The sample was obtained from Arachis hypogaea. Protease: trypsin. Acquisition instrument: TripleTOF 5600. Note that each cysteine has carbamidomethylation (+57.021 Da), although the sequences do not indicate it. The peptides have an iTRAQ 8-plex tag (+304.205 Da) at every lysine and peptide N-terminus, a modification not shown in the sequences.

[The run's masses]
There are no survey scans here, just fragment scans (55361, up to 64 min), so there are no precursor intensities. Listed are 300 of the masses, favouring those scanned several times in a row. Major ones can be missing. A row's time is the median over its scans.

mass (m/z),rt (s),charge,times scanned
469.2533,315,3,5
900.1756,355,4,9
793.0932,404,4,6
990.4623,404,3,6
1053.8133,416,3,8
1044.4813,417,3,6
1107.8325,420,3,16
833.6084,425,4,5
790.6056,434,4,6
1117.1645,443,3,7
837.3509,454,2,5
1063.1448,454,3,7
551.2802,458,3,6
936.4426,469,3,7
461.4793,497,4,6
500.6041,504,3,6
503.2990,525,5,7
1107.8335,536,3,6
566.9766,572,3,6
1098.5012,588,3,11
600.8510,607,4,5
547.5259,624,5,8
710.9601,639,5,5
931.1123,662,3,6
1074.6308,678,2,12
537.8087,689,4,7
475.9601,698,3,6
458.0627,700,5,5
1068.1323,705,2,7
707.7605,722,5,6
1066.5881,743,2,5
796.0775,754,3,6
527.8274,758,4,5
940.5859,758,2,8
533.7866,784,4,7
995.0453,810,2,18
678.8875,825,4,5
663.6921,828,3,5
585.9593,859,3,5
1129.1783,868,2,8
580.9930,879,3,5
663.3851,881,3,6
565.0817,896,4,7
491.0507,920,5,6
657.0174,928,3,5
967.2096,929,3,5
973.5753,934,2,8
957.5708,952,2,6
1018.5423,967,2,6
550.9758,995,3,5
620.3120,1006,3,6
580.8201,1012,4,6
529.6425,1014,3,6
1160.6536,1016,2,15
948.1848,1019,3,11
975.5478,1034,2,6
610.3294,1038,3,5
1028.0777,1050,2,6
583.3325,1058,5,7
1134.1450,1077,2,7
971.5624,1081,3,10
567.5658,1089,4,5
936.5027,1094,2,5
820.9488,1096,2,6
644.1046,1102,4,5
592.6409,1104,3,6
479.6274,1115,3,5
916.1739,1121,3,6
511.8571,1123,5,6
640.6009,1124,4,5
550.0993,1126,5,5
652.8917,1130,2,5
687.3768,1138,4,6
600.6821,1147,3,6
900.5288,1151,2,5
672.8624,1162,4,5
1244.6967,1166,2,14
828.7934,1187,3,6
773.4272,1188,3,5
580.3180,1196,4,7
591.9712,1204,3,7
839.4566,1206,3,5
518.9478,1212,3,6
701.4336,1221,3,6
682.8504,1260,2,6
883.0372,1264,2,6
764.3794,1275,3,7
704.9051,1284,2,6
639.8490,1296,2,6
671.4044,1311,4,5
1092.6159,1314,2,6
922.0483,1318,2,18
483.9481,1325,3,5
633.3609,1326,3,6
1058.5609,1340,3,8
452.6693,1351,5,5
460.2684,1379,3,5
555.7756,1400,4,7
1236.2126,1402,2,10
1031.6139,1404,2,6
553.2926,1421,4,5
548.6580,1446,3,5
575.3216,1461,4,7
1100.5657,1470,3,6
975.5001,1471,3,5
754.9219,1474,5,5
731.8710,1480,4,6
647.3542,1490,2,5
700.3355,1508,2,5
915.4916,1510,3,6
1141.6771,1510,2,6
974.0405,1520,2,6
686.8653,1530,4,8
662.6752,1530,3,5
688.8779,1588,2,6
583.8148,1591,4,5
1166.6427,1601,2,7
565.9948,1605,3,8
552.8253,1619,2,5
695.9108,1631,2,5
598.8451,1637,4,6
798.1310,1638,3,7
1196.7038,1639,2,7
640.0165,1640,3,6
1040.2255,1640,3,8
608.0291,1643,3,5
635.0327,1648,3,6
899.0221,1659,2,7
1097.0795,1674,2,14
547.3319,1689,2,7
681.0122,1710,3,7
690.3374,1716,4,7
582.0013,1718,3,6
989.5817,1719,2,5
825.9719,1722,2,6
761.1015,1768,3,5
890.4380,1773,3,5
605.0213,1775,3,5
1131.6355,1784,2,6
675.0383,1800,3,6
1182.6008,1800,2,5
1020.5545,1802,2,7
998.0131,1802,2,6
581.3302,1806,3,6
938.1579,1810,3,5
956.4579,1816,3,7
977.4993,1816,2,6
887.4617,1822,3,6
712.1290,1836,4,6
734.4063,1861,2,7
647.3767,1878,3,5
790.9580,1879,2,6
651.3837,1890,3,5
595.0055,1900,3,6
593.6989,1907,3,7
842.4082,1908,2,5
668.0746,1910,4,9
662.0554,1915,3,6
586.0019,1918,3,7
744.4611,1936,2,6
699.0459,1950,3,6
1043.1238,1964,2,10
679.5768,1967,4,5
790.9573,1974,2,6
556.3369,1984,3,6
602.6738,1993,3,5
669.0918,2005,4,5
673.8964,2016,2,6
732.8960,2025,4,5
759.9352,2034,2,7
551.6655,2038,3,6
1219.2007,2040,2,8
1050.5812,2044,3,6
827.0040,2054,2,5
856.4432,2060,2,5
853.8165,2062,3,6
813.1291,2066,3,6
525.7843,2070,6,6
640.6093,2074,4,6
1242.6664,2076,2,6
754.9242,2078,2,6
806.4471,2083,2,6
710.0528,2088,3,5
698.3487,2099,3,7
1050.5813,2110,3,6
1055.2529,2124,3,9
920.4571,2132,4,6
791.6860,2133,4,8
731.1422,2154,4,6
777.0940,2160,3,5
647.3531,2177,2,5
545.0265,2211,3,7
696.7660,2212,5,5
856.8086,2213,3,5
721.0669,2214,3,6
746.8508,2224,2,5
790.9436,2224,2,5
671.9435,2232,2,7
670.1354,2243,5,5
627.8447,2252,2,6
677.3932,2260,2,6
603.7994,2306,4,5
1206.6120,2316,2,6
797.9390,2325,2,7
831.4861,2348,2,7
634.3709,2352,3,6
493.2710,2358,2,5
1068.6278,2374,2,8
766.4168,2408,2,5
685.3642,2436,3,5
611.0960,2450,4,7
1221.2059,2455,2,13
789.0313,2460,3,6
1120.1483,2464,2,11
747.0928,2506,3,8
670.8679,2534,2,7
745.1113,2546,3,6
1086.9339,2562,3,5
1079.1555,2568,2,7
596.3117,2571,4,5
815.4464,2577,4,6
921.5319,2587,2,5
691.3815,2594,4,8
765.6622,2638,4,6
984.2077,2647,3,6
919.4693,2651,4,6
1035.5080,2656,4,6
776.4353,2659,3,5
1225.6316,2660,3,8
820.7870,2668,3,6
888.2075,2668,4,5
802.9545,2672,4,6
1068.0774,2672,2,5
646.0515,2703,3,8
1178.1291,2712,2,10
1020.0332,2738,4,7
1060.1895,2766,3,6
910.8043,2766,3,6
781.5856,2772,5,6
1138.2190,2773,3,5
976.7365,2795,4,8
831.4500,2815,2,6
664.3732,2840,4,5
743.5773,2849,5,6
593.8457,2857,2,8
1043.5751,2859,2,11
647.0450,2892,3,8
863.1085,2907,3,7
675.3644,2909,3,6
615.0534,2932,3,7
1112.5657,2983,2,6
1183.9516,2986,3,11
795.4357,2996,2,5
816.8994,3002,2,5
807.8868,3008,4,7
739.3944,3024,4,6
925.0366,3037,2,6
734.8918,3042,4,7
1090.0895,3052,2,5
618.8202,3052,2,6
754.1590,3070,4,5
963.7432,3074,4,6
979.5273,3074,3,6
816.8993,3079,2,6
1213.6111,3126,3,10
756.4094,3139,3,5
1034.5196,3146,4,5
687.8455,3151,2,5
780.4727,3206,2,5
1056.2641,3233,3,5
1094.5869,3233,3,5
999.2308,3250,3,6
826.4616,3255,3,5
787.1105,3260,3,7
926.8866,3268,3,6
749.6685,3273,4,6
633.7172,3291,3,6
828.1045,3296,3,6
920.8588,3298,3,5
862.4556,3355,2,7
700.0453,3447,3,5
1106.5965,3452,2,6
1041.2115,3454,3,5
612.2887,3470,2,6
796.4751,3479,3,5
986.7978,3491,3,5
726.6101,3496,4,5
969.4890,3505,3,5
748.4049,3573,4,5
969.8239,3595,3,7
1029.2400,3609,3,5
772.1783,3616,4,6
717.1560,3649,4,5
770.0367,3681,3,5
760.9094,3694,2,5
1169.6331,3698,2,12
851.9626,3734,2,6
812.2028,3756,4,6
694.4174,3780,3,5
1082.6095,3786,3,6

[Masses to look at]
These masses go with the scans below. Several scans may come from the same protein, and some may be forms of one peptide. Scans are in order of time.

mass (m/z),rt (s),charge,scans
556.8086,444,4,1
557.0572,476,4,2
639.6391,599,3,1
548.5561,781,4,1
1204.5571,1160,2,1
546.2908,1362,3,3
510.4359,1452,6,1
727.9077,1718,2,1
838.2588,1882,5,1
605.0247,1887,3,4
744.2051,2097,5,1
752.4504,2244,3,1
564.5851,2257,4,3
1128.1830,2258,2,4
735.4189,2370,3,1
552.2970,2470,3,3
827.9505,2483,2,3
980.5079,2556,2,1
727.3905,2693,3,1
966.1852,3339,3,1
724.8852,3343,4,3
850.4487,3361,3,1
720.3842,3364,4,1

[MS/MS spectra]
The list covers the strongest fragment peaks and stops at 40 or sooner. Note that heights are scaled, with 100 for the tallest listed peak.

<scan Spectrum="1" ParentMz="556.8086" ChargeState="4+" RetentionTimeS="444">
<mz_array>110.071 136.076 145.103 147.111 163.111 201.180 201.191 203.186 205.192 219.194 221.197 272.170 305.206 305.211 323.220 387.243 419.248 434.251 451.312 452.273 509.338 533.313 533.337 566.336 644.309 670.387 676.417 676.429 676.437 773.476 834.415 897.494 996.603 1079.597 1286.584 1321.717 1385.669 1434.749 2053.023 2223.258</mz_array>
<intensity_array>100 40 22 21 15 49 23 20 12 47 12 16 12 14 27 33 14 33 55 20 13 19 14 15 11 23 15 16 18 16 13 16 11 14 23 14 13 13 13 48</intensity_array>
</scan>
Potential peptides: no reliable match

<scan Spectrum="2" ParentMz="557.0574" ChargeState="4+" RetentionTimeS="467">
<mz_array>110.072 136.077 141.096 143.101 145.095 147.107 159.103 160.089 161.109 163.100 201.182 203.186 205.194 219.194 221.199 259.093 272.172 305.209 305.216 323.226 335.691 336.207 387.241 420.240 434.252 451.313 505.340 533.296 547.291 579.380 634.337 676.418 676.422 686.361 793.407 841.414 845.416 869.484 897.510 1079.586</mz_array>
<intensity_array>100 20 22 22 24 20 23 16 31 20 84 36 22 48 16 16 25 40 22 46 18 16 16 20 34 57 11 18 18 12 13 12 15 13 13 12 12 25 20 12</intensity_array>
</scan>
Potential peptides:
* EVHVQVTHSMPPQK (near certain)
Marked peaks: 451.313 (y1), 676.422 (y3), 387.241 (y4^2), 434.252 (b1), 335.691 (b3^2), 110.072 (imm. H), 305.209 (whole tag)

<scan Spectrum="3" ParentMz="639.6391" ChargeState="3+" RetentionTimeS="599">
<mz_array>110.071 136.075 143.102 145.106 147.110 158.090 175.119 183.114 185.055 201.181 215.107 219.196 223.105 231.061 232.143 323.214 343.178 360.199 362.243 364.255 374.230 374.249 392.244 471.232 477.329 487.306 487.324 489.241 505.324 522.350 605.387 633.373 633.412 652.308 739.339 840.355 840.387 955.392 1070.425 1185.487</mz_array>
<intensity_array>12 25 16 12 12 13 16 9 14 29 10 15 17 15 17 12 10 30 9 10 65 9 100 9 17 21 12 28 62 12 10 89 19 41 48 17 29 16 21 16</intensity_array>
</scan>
Potential peptides:
* SIQVDDDTSYEQGR (near certain)
Marked peaks: 175.119 (y1), 232.143 (y2), 360.199 (y3), 489.241 (y4), 652.308 (y5), 739.339 (y6), 840.387 (y7), 1070.425 (y9), 1185.487 (y10), 392.244 (b1), 505.324 (b2), 158.090 (y1-NH3), 343.178 (y3-NH3), 471.232 (y4-H2O), 487.324 (b2-H2O), 364.255 (a1), 477.329 (a2), 605.387 (a3), 231.061 (internal DD), 136.075 (imm. Y)

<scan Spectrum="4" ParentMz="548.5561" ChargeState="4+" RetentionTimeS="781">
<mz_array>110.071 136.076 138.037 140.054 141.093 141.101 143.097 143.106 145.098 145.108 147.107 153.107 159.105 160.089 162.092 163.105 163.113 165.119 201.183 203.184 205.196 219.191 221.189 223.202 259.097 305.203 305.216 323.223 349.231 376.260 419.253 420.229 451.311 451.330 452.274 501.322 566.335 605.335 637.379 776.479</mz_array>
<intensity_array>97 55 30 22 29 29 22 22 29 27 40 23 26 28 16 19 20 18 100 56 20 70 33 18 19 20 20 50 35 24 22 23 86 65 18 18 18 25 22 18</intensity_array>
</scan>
Potential peptides: no confident match

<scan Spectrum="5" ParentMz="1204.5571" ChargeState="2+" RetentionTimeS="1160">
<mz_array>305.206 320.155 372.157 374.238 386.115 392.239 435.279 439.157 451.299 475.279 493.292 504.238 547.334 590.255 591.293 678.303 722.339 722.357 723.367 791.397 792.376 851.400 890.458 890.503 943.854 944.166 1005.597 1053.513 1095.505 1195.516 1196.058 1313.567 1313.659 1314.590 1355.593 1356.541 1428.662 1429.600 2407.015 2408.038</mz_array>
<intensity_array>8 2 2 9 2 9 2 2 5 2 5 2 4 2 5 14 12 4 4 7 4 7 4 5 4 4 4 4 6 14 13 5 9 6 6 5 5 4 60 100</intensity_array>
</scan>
Potential peptides:
* STNDEEDEMYVLSTSNNR (near certain)
Marked peaks: 591.293 (y5), 678.303 (y6), 791.397 (y7), 890.458 (y8), 1053.513 (y9), 1428.662 (y12), 392.239 (b1), 493.292 (b2), 722.357 (b4), 851.400 (b5), 475.279 (b2-H2O), 1195.516 (p-H2O^2)

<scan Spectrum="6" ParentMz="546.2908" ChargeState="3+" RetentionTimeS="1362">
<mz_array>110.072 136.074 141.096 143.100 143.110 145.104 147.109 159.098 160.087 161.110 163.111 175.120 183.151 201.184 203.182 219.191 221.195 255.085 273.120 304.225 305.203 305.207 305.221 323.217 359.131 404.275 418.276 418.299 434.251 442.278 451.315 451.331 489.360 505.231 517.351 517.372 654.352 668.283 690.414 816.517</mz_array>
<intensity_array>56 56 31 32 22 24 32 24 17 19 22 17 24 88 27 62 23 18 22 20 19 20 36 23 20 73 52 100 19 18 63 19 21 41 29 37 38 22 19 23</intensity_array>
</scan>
Potential peptides: no reliable match

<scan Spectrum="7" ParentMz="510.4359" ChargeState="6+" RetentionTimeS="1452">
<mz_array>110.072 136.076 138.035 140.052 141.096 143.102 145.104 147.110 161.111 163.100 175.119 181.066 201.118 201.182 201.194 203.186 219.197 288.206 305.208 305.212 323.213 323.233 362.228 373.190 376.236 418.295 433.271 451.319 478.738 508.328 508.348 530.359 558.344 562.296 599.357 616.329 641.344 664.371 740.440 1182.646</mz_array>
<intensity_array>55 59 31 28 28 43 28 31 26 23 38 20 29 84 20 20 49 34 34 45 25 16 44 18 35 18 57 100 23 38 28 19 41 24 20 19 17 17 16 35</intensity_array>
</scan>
Potential peptides: no confident match

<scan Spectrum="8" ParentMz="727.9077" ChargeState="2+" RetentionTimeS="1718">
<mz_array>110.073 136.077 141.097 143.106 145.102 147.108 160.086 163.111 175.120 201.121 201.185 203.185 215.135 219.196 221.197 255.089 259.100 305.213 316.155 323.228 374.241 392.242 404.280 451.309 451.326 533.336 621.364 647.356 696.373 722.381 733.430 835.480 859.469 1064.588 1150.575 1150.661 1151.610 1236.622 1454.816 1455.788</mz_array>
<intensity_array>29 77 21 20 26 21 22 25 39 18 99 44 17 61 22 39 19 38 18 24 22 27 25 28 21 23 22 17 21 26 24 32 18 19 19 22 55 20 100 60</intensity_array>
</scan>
Potential peptides:
* SIDIYEAIAR (likely)
Marked peaks: 175.120 (y1), 722.381 (y6), 835.480 (y7), 392.242 (b1), 733.430 (b4), 1454.816 (p), 136.077 (imm. Y), 305.213 (whole tag)

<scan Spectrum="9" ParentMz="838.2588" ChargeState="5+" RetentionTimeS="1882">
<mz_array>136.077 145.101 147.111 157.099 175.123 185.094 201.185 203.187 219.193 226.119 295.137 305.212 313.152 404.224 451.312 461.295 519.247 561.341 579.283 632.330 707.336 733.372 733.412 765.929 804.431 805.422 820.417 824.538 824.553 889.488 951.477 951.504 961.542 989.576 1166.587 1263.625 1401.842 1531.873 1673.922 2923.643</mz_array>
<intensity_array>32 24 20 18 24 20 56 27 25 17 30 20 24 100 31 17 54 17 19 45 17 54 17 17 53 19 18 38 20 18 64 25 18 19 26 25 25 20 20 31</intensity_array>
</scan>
Potential peptides:
* SKPPQQQQLYQPFRPPPSPLPSQFATLDTAGR via the M+1 peak (likely)
* SKPPQQQ[+0.9840]QLYQPFRPPPSPLPSQFATLDTAGR (long shot)
* SKPPQQQQ[+0.9840]LYQPFRPPPSPLPSQFATLDTAGR (long shot)
Marked peaks for the first candidate: 404.224 (y4), 519.247 (y5), 632.330 (y6), 733.372 (y7), 804.431 (y8), 951.477 (y9), 1166.587 (y11), 1263.625 (y12), 824.538 (b2), 461.295 (b3^2), 765.929 (b8^2), 2923.643 (b20), 820.417 (y16-H2O^2), 579.283 (internal PPQQQ), 707.336 (internal PPQQQQ), 136.077 (imm. Y), 305.212 (whole tag)

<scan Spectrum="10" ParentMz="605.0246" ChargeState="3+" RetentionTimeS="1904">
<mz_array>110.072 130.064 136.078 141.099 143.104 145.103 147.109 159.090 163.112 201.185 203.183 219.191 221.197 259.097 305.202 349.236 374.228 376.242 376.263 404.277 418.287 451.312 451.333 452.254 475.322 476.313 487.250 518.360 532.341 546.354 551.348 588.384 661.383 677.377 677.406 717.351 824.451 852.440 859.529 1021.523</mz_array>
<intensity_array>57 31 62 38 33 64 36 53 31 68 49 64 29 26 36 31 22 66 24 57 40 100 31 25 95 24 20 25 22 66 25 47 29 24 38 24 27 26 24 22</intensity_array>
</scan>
Potential peptides:
* AVAMFQSLAHK via the M+2 peak (near certain)
Marked peaks: 451.312 (y1), 588.384 (y2), 859.529 (y5), 376.242 (b1), 475.322 (b2), 546.354 (b3), 677.406 (b4), 824.451 (b5), 518.360 (a3), 110.072 (imm. H)

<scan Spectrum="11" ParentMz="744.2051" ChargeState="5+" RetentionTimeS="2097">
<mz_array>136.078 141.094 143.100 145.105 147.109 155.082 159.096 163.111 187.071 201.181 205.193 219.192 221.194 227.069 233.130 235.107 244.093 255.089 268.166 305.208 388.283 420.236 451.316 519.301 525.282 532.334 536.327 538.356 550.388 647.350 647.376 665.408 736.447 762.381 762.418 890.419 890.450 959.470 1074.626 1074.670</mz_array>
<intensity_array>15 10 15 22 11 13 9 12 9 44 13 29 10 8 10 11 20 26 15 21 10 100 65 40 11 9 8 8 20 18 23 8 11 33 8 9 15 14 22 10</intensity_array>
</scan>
Potential peptides:
* DVQDQSTGEGSIIDFSNIKPGLAADVK (very likely)
Marked peaks: 451.316 (y1), 550.388 (y2), 665.408 (y3), 736.447 (y4), 1074.626 (y8), 420.236 (b1), 519.301 (b2), 647.376 (b3), 762.381 (b4), 890.450 (b5), 959.470 (b6-H2O), 155.082 (internal PG), 187.071 (internal GE), 235.107 (internal FS), 244.093 (internal QD), 268.166 (internal PGL), 305.208 (whole tag)

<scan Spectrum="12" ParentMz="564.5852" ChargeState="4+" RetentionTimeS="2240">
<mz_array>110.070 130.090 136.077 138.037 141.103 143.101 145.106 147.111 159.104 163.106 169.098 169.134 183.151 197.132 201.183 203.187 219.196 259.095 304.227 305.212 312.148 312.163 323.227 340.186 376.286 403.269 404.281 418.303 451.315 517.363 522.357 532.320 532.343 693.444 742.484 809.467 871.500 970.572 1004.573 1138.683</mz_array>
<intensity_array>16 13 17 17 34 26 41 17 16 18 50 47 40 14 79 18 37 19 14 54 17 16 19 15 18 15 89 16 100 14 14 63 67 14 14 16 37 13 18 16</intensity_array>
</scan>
Potential peptides:
* VQPIEVPAIPVDELK (near certain)
Marked peaks: 451.315 (y1), 693.444 (y3), 1004.573 (y6), 404.281 (b1), 532.343 (b2), 742.484 (b4), 970.572 (b6), 1138.683 (b8), 376.286 (a1), 340.186 (internal PIE), 305.212 (whole tag)

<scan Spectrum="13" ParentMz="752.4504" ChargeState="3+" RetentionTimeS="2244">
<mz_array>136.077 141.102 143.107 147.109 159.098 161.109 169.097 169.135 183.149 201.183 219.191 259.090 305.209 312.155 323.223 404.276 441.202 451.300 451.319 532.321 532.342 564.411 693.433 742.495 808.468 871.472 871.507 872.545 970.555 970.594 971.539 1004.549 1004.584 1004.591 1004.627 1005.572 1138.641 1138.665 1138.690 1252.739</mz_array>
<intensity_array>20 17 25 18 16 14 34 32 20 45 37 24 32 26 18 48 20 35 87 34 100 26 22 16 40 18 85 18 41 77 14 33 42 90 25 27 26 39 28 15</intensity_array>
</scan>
The same neutral mass as scan 12, in a different charge state and at about the same time. The peaks in common include that scan's b1, b2, b6, b8, y1, y3 and y6.
Potential peptides:
* VQPIEVPAIPVDELK (near certain)
Marked peaks: 451.319 (y1), 564.411 (y2), 693.433 (y3), 808.468 (y4), 1004.591 (y6), 404.276 (b1), 532.342 (b2), 871.507 (b5), 970.594 (b6), 1138.665 (b8), 141.102 (internal PA-CO), 169.097 (internal PA), 312.155 (internal PVD), 305.209 (whole tag)

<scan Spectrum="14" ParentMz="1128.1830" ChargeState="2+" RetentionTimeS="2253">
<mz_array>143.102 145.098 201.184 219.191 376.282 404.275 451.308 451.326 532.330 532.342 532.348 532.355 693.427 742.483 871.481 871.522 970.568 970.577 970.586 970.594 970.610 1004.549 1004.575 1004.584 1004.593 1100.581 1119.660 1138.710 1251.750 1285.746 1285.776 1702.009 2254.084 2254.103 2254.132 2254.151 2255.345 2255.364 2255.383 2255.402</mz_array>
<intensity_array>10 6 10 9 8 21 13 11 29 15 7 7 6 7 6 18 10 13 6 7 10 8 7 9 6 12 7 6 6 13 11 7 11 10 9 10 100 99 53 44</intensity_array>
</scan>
The same neutral mass as scan 13, at another charge and at about the same time. Recurring here: scan 13's b1, b2, b5, b6, y1 and y6.
Potential peptides:
* VQPIEVPAIPVDELK (near certain)
Marked peaks: 451.326 (y1), 1004.593 (y6), 1285.776 (y9), 404.275 (b1), 532.342 (b2), 742.483 (b4), 871.522 (b5), 970.586 (b6), 1251.750 (b9), 376.282 (a1), 1119.660 (p-NH3^2), 2255.345 (p)

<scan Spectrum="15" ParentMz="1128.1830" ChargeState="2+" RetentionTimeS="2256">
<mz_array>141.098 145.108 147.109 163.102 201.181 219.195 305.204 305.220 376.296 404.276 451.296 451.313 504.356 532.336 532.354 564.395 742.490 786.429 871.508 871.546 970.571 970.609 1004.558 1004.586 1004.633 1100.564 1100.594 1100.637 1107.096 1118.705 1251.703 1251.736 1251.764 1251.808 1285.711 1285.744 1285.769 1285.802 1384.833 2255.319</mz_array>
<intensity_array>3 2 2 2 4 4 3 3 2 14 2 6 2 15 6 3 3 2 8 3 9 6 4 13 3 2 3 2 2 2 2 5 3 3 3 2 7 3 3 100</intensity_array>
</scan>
The same precursor as scan 14 and at about the same time. The peaks in common include scan 14's b1, b2, b4, b5, b6, b9, y6 and y9.
Potential peptides:
* VQPIEVPAIPVDELK (near certain)
Marked peaks: 451.313 (y1), 564.395 (y2), 1004.586 (y6), 1285.769 (y9), 1384.833 (y10), 404.276 (b1), 532.336 (b2), 742.490 (b4), 871.508 (b5), 970.571 (b6), 1251.764 (b9), 1100.637 (y7-NH3), 2255.319 (p)

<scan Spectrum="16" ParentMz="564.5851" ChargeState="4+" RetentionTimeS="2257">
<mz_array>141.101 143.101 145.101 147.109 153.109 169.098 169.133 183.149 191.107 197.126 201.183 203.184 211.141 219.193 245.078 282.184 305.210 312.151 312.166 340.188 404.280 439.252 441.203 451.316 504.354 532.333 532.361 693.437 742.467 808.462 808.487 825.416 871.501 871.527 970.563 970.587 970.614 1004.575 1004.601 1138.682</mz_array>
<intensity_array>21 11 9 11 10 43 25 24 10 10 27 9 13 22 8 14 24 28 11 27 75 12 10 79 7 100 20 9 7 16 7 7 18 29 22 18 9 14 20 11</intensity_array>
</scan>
The same precursor as scan 12 and at about the same time. The peaks in common include scan 12's b1, b2, b4, b6, b8, y1 and y3.
Potential peptides:
* VQPIEVPAIPVDELK (near certain)
Marked peaks: 451.316 (y1), 693.437 (y3), 808.462 (y4), 1004.601 (y6), 404.280 (b1), 532.333 (b2), 742.467 (b4), 871.527 (b5), 970.587 (b6), 1138.682 (b8), 504.354 (a2), 141.101 (internal PA-CO), 169.098 (internal PA), 169.133 (internal VP-CO), 183.149 (internal PI-CO), 197.126 (internal VP), 211.141 (internal PI), 245.078 (internal DE), 340.188 (internal PIE), 439.252 (internal PIEV), 305.210 (whole tag)

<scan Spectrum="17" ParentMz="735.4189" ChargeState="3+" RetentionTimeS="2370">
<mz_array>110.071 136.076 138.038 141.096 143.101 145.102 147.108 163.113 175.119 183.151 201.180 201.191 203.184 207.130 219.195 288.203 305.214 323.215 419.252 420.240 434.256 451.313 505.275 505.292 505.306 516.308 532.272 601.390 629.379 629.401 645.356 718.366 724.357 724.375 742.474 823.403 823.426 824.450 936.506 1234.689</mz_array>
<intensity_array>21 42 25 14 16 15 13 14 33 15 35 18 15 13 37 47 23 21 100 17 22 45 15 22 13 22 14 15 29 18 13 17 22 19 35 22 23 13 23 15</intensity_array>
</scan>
Potential peptides:
* EAYTPLLISIGPLHYGR (toss-up)
Marked peaks: 175.119 (y1), 532.272 (y4), 645.356 (y5), 434.256 (b1), 505.292 (b2), 110.071 (imm. H), 136.076 (imm. Y), 305.214 (whole tag)

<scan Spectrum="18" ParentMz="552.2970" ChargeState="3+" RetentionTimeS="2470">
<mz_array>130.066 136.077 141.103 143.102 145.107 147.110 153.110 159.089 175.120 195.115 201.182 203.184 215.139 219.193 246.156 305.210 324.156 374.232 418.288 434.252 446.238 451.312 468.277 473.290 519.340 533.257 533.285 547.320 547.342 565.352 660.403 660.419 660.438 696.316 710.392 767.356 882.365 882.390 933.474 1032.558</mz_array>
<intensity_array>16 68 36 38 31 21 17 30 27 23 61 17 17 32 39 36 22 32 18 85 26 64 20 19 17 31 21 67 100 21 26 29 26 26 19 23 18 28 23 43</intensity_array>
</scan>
Potential peptides:
* LELIDAYSAEAR (near certain)
Marked peaks: 175.120 (y1), 246.156 (y2), 446.238 (y4), 767.356 (y7), 882.390 (y8), 547.342 (b2), 660.419 (b3), 519.340 (a2), 136.077 (imm. Y), 305.210 (whole tag)

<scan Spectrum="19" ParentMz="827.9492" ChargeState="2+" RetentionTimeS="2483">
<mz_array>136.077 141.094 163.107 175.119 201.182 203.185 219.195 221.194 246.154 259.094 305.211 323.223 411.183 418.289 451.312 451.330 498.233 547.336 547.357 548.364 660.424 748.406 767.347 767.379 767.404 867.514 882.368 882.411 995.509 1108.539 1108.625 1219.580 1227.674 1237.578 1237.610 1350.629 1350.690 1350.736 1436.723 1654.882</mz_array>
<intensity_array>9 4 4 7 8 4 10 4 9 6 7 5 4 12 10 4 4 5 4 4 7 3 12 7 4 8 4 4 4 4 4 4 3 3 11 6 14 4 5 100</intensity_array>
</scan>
The same neutral mass as scan 18, at another charge and at about the same time. Recurring here: that scan's b2, b3, y1 and y2.
Potential peptides:
* LELIDAYSAEAR (near certain)
Marked peaks: 175.119 (y1), 246.154 (y2), 767.379 (y7), 882.411 (y8), 1237.610 (y11), 418.289 (b1), 547.336 (b2), 660.424 (b3), 1219.580 (y11-H2O), 136.077 (imm. Y), 305.211 (whole tag)

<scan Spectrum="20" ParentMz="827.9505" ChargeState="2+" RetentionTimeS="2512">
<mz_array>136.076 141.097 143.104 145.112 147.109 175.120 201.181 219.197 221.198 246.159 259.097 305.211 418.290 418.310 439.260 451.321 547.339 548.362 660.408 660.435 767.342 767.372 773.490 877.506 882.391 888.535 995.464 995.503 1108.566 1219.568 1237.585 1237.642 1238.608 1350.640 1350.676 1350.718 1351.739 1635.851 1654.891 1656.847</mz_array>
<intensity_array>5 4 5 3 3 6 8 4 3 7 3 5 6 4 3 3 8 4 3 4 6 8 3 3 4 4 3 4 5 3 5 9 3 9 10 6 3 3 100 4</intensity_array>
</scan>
The same precursor as scan 19 and at about the same time. The peaks in common include that scan's b1, b2, b3, y1, y2, y7, y8 and y11.
Potential peptides:
* LELIDAYSAEAR (near certain)
Marked peaks: 175.120 (y1), 246.159 (y2), 767.372 (y7), 882.391 (y8), 995.464 (y9), 1108.566 (y10), 1237.585 (y11), 418.290 (b1), 547.339 (b2), 660.435 (b3), 888.535 (b5), 1654.891 (p), 136.076 (imm. Y), 305.211 (whole tag)

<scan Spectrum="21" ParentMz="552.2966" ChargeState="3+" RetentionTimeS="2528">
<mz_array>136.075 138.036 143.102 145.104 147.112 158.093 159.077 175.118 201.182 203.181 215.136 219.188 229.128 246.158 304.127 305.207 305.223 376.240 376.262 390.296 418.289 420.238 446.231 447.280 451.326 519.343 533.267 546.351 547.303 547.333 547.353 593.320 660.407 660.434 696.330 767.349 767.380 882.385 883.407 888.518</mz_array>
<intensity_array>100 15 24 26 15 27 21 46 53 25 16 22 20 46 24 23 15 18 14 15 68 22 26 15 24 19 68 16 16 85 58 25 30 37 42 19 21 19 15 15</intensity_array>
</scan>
The same precursor as scan 18. The peaks in common include scan 18's b2, b3, y1, y2, y4 and y8.
Potential peptides:
* LELIDAYSAEAR (near certain)
Marked peaks: 175.118 (y1), 246.158 (y2), 446.231 (y4), 533.267 (y5), 696.330 (y6), 767.380 (y7), 882.385 (y8), 418.289 (b1), 547.333 (b2), 660.434 (b3), 888.518 (b5), 158.093 (y1-NH3), 229.128 (y2-NH3), 390.296 (a1), 519.343 (a2), 159.077 (internal SA), 136.075 (imm. Y)

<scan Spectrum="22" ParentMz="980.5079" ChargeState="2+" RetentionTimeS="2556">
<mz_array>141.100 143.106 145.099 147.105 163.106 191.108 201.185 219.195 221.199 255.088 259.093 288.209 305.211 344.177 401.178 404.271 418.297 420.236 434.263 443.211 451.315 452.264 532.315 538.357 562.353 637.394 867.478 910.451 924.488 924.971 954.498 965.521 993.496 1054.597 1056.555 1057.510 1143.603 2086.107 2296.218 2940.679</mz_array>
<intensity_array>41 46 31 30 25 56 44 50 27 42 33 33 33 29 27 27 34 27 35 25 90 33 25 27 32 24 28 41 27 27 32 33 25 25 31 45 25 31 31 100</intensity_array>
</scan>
Potential peptides:
* IGSMDANNNNSSK (likely)
Marked peaks: 451.315 (y1), 538.357 (y2), 418.297 (b1), 562.353 (b3), 993.496 (b7), 305.211 (whole tag)

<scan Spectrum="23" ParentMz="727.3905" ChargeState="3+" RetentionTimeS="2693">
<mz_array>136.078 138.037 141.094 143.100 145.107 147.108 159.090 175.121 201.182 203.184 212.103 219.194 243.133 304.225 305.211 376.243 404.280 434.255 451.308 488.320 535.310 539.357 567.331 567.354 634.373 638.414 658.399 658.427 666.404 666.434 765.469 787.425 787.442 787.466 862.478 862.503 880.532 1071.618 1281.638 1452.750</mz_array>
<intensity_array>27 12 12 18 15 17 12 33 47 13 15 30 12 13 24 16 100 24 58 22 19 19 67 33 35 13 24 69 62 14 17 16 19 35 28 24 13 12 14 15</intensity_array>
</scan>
Potential peptides: no peptide assigned

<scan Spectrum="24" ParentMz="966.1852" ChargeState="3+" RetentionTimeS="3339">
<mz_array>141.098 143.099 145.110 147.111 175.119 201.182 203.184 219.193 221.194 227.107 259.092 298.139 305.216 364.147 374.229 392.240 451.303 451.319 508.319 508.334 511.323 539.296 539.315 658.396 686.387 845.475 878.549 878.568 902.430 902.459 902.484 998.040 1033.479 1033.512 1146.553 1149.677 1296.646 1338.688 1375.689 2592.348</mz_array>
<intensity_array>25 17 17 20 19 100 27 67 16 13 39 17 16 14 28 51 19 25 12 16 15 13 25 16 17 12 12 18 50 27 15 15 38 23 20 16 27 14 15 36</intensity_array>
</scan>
Potential peptides:
* SFFTDMLATLSNDRN[+0.9840]GVTLGK (very likely)
Marked peaks: 451.319 (y1), 508.334 (y2), 878.568 (y6), 1149.677 (y8), 998.040 (y16^2), 392.240 (b1), 539.315 (b2), 686.387 (b3), 902.459 (b5), 1033.512 (b6), 511.323 (a2), 658.396 (a3), 305.216 (whole tag)

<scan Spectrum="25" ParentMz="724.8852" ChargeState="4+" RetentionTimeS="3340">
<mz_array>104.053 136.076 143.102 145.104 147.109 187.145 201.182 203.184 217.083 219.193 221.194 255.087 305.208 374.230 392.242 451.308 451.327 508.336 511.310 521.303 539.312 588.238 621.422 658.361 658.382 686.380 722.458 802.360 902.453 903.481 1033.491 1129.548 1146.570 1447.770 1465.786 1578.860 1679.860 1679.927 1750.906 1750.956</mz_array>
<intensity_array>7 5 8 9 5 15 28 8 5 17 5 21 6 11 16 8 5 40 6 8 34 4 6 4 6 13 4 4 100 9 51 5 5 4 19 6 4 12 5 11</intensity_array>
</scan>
Same neutral mass as scan 24, at another charge and at about the same time. Shared peaks include that scan's b1, b2, b3, b5, b6, y1 and y2.
Potential peptides:
* SFFTDMLATLSNDRN[+0.9840]GVTLGK (likely)
* SFFTDMLATLSN[+0.9840]DRNGVTLGK (long shot)
These differ only in where the modification sits.
Marked peaks for the first candidate: 451.327 (y1), 508.336 (y2), 621.422 (y3), 722.458 (y4), 1465.786 (y11), 1578.860 (y12), 1679.927 (y13), 1750.956 (y14), 392.242 (b1), 539.312 (b2), 686.380 (b3), 902.453 (b5), 1033.491 (b6), 1146.570 (b7), 1447.770 (y11-H2O), 521.303 (b2-H2O), 1129.548 (b18-H2O^2), 511.310 (a2), 658.382 (a3), 217.083 (internal TD), 104.053 (imm. M)

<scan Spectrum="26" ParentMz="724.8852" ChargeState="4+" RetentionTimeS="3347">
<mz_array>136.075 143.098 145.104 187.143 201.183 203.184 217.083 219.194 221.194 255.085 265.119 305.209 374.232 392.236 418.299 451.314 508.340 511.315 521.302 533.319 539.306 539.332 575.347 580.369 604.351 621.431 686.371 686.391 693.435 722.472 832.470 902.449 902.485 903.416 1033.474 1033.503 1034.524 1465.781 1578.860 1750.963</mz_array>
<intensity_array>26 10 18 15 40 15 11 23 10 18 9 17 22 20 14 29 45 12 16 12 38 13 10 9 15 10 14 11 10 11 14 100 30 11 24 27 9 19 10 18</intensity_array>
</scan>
Same neutral mass as scan 24, in a different charge state and at about the same time. Shared peaks include scan 24's b2, b3, b5, b6, y1 and y2.
Potential peptides:
* SFFTDMLATLSNDRN[+0.9840]GVTLGK (very likely)
Marked peaks: 451.314 (y1), 508.340 (y2), 621.431 (y3), 722.472 (y4), 575.347 (y8^2), 1465.781 (y11), 1578.860 (y12), 1750.963 (y14), 539.306 (b2), 686.391 (b3), 902.449 (b5), 1033.503 (b6), 521.302 (b2-H2O), 511.315 (a2), 217.083 (internal TD)

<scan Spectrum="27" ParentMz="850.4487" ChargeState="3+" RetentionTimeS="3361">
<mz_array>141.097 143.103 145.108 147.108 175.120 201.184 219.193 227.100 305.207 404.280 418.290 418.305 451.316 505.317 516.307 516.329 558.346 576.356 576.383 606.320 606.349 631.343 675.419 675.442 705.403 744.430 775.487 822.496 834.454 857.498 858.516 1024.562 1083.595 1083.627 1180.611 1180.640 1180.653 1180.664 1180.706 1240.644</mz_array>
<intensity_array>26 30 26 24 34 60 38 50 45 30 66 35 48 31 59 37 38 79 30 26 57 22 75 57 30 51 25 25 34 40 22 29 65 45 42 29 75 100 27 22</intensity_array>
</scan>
Potential peptides:
* ISAVFSDESEPPEILDEVLR (near certain)
Marked peaks: 175.120 (y1), 516.307 (y4), 631.343 (y5), 744.430 (y6), 857.498 (y7), 1083.595 (y9), 1180.653 (y10), 418.290 (b1), 576.356 (b3), 675.442 (b4), 822.496 (b5), 1024.562 (b7), 1240.644 (b9), 558.346 (b3-H2O)

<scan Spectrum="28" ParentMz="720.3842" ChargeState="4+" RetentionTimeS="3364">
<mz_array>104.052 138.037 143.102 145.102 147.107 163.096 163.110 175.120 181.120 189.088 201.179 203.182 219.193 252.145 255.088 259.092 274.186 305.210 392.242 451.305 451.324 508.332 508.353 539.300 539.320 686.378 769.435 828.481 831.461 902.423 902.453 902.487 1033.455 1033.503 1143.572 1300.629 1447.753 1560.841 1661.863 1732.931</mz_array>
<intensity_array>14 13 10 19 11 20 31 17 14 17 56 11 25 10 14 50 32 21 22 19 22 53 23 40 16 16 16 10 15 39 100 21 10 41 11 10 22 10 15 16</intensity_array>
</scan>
Potential peptides:
* SFFTDMLATLSNDRN[-17.0265]GVTLGK (long shot)
* SFFTDMLATLSN[-17.0265]DRNGVTLGK (long shot)
These differ only in where the modification sits.
Marked peaks for the first candidate: 451.324 (y1), 508.332 (y2), 1447.753 (y11), 1560.841 (y12), 831.461 (y13^2), 1732.931 (y14), 392.242 (b1), 539.320 (b2), 686.378 (b3), 902.453 (b5), 1033.503 (b6), 1300.629 (b9-H2O), 104.052 (imm. M), 305.210 (whole tag)

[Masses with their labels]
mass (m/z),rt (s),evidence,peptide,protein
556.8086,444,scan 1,unassigned,-
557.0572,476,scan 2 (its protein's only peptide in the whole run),EVHVQVTHSMPPQK,SAD1-1 (rests on one peptide)
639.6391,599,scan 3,SIQVDDDTSYEQGR,Scarecrow-like protein (A0A445BVH6)
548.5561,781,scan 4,unassigned,-
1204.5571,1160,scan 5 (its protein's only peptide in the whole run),STNDEEDEMYVLSTSNNR,CAP-Gly domain-containing protein (A0A445DIV9) (rests on one peptide)
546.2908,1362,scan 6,unassigned,-
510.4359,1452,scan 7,unassigned,-
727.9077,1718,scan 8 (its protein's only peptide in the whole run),SIDIYEAIAR (uncertain),"Alpha-soluble NSF attachment protein (A0A445B8H1), if the peptide is right (rests on one peptide)"
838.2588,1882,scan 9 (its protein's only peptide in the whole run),SKPPQQQQLYQPFRPPPSPLPSQFATLDTAGR via the M+1 peak (uncertain),"Rubisco accumulation factor 1 C-terminal domain-containing protein (A0A445AKK3), if the peptide is right (rests on one peptide)"
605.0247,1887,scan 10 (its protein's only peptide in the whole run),AVAMFQSLAHK via the M+2 peak,FAD dependent oxidoreductase domain-containing protein (A0A444XYK1) (rests on one peptide)
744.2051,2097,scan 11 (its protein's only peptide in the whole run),DVQDQSTGEGSIIDFSNIKPGLAADVK,Ninja-family protein (A0A444YZT2) (rests on one peptide)
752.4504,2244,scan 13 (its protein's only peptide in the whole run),VQPIEVPAIPVDELK,non-specific serine/threonine protein kinase (A0A444YIX7) (rests on one peptide)
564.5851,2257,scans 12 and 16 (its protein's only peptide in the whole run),VQPIEVPAIPVDELK,non-specific serine/threonine protein kinase (A0A444YIX7) (rests on one peptide)
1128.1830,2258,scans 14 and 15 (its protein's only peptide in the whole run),VQPIEVPAIPVDELK,non-specific serine/threonine protein kinase (A0A444YIX7) (rests on one peptide)
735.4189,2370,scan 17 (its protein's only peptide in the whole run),EAYTPLLISIGPLHYGR (only a guess),"Uncharacterized protein (A0A445EH82), if the peptide is right (rests on one peptide)"
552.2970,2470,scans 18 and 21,LELIDAYSAEAR,ABC transporter domain-containing protein (A0A445BQQ8)
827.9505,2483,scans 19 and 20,LELIDAYSAEAR,ABC transporter domain-containing protein (A0A445BQQ8)
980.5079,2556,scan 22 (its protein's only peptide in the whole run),IGSMDANNNNSSK (uncertain),"Mechanosensitive ion channel protein (A0A444X6E8), if the peptide is right (rests on one peptide)"
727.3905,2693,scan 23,unassigned,-
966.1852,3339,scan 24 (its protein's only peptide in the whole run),SFFTDMLATLSNDRN[+0.9840]GVTLGK,Beta-glucosidase (A0A444Y206) (rests on one peptide)
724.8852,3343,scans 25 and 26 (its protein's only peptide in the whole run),SFFTDMLATLSNDRN[+0.9840]GVTLGK,Beta-glucosidase (A0A444Y206) (rests on one peptide)
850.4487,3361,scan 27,ISAVFSDESEPPEILDEVLR,Scarecrow-like protein (A0A445BVH6)
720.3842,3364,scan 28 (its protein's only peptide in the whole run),SFFTDMLATLSNDRN[-17.0265]GVTLGK (only a guess),"Beta-glucosidase (A0A444Y206), if the peptide is right (rests on one peptide)"

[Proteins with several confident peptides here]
- Scans 3 and 27: 2 peptides of Scarecrow-like protein (Ahy_A08g039166, A0A445BVH6). These scans cover residues 847-860 and 865-884 of its 1307 residues.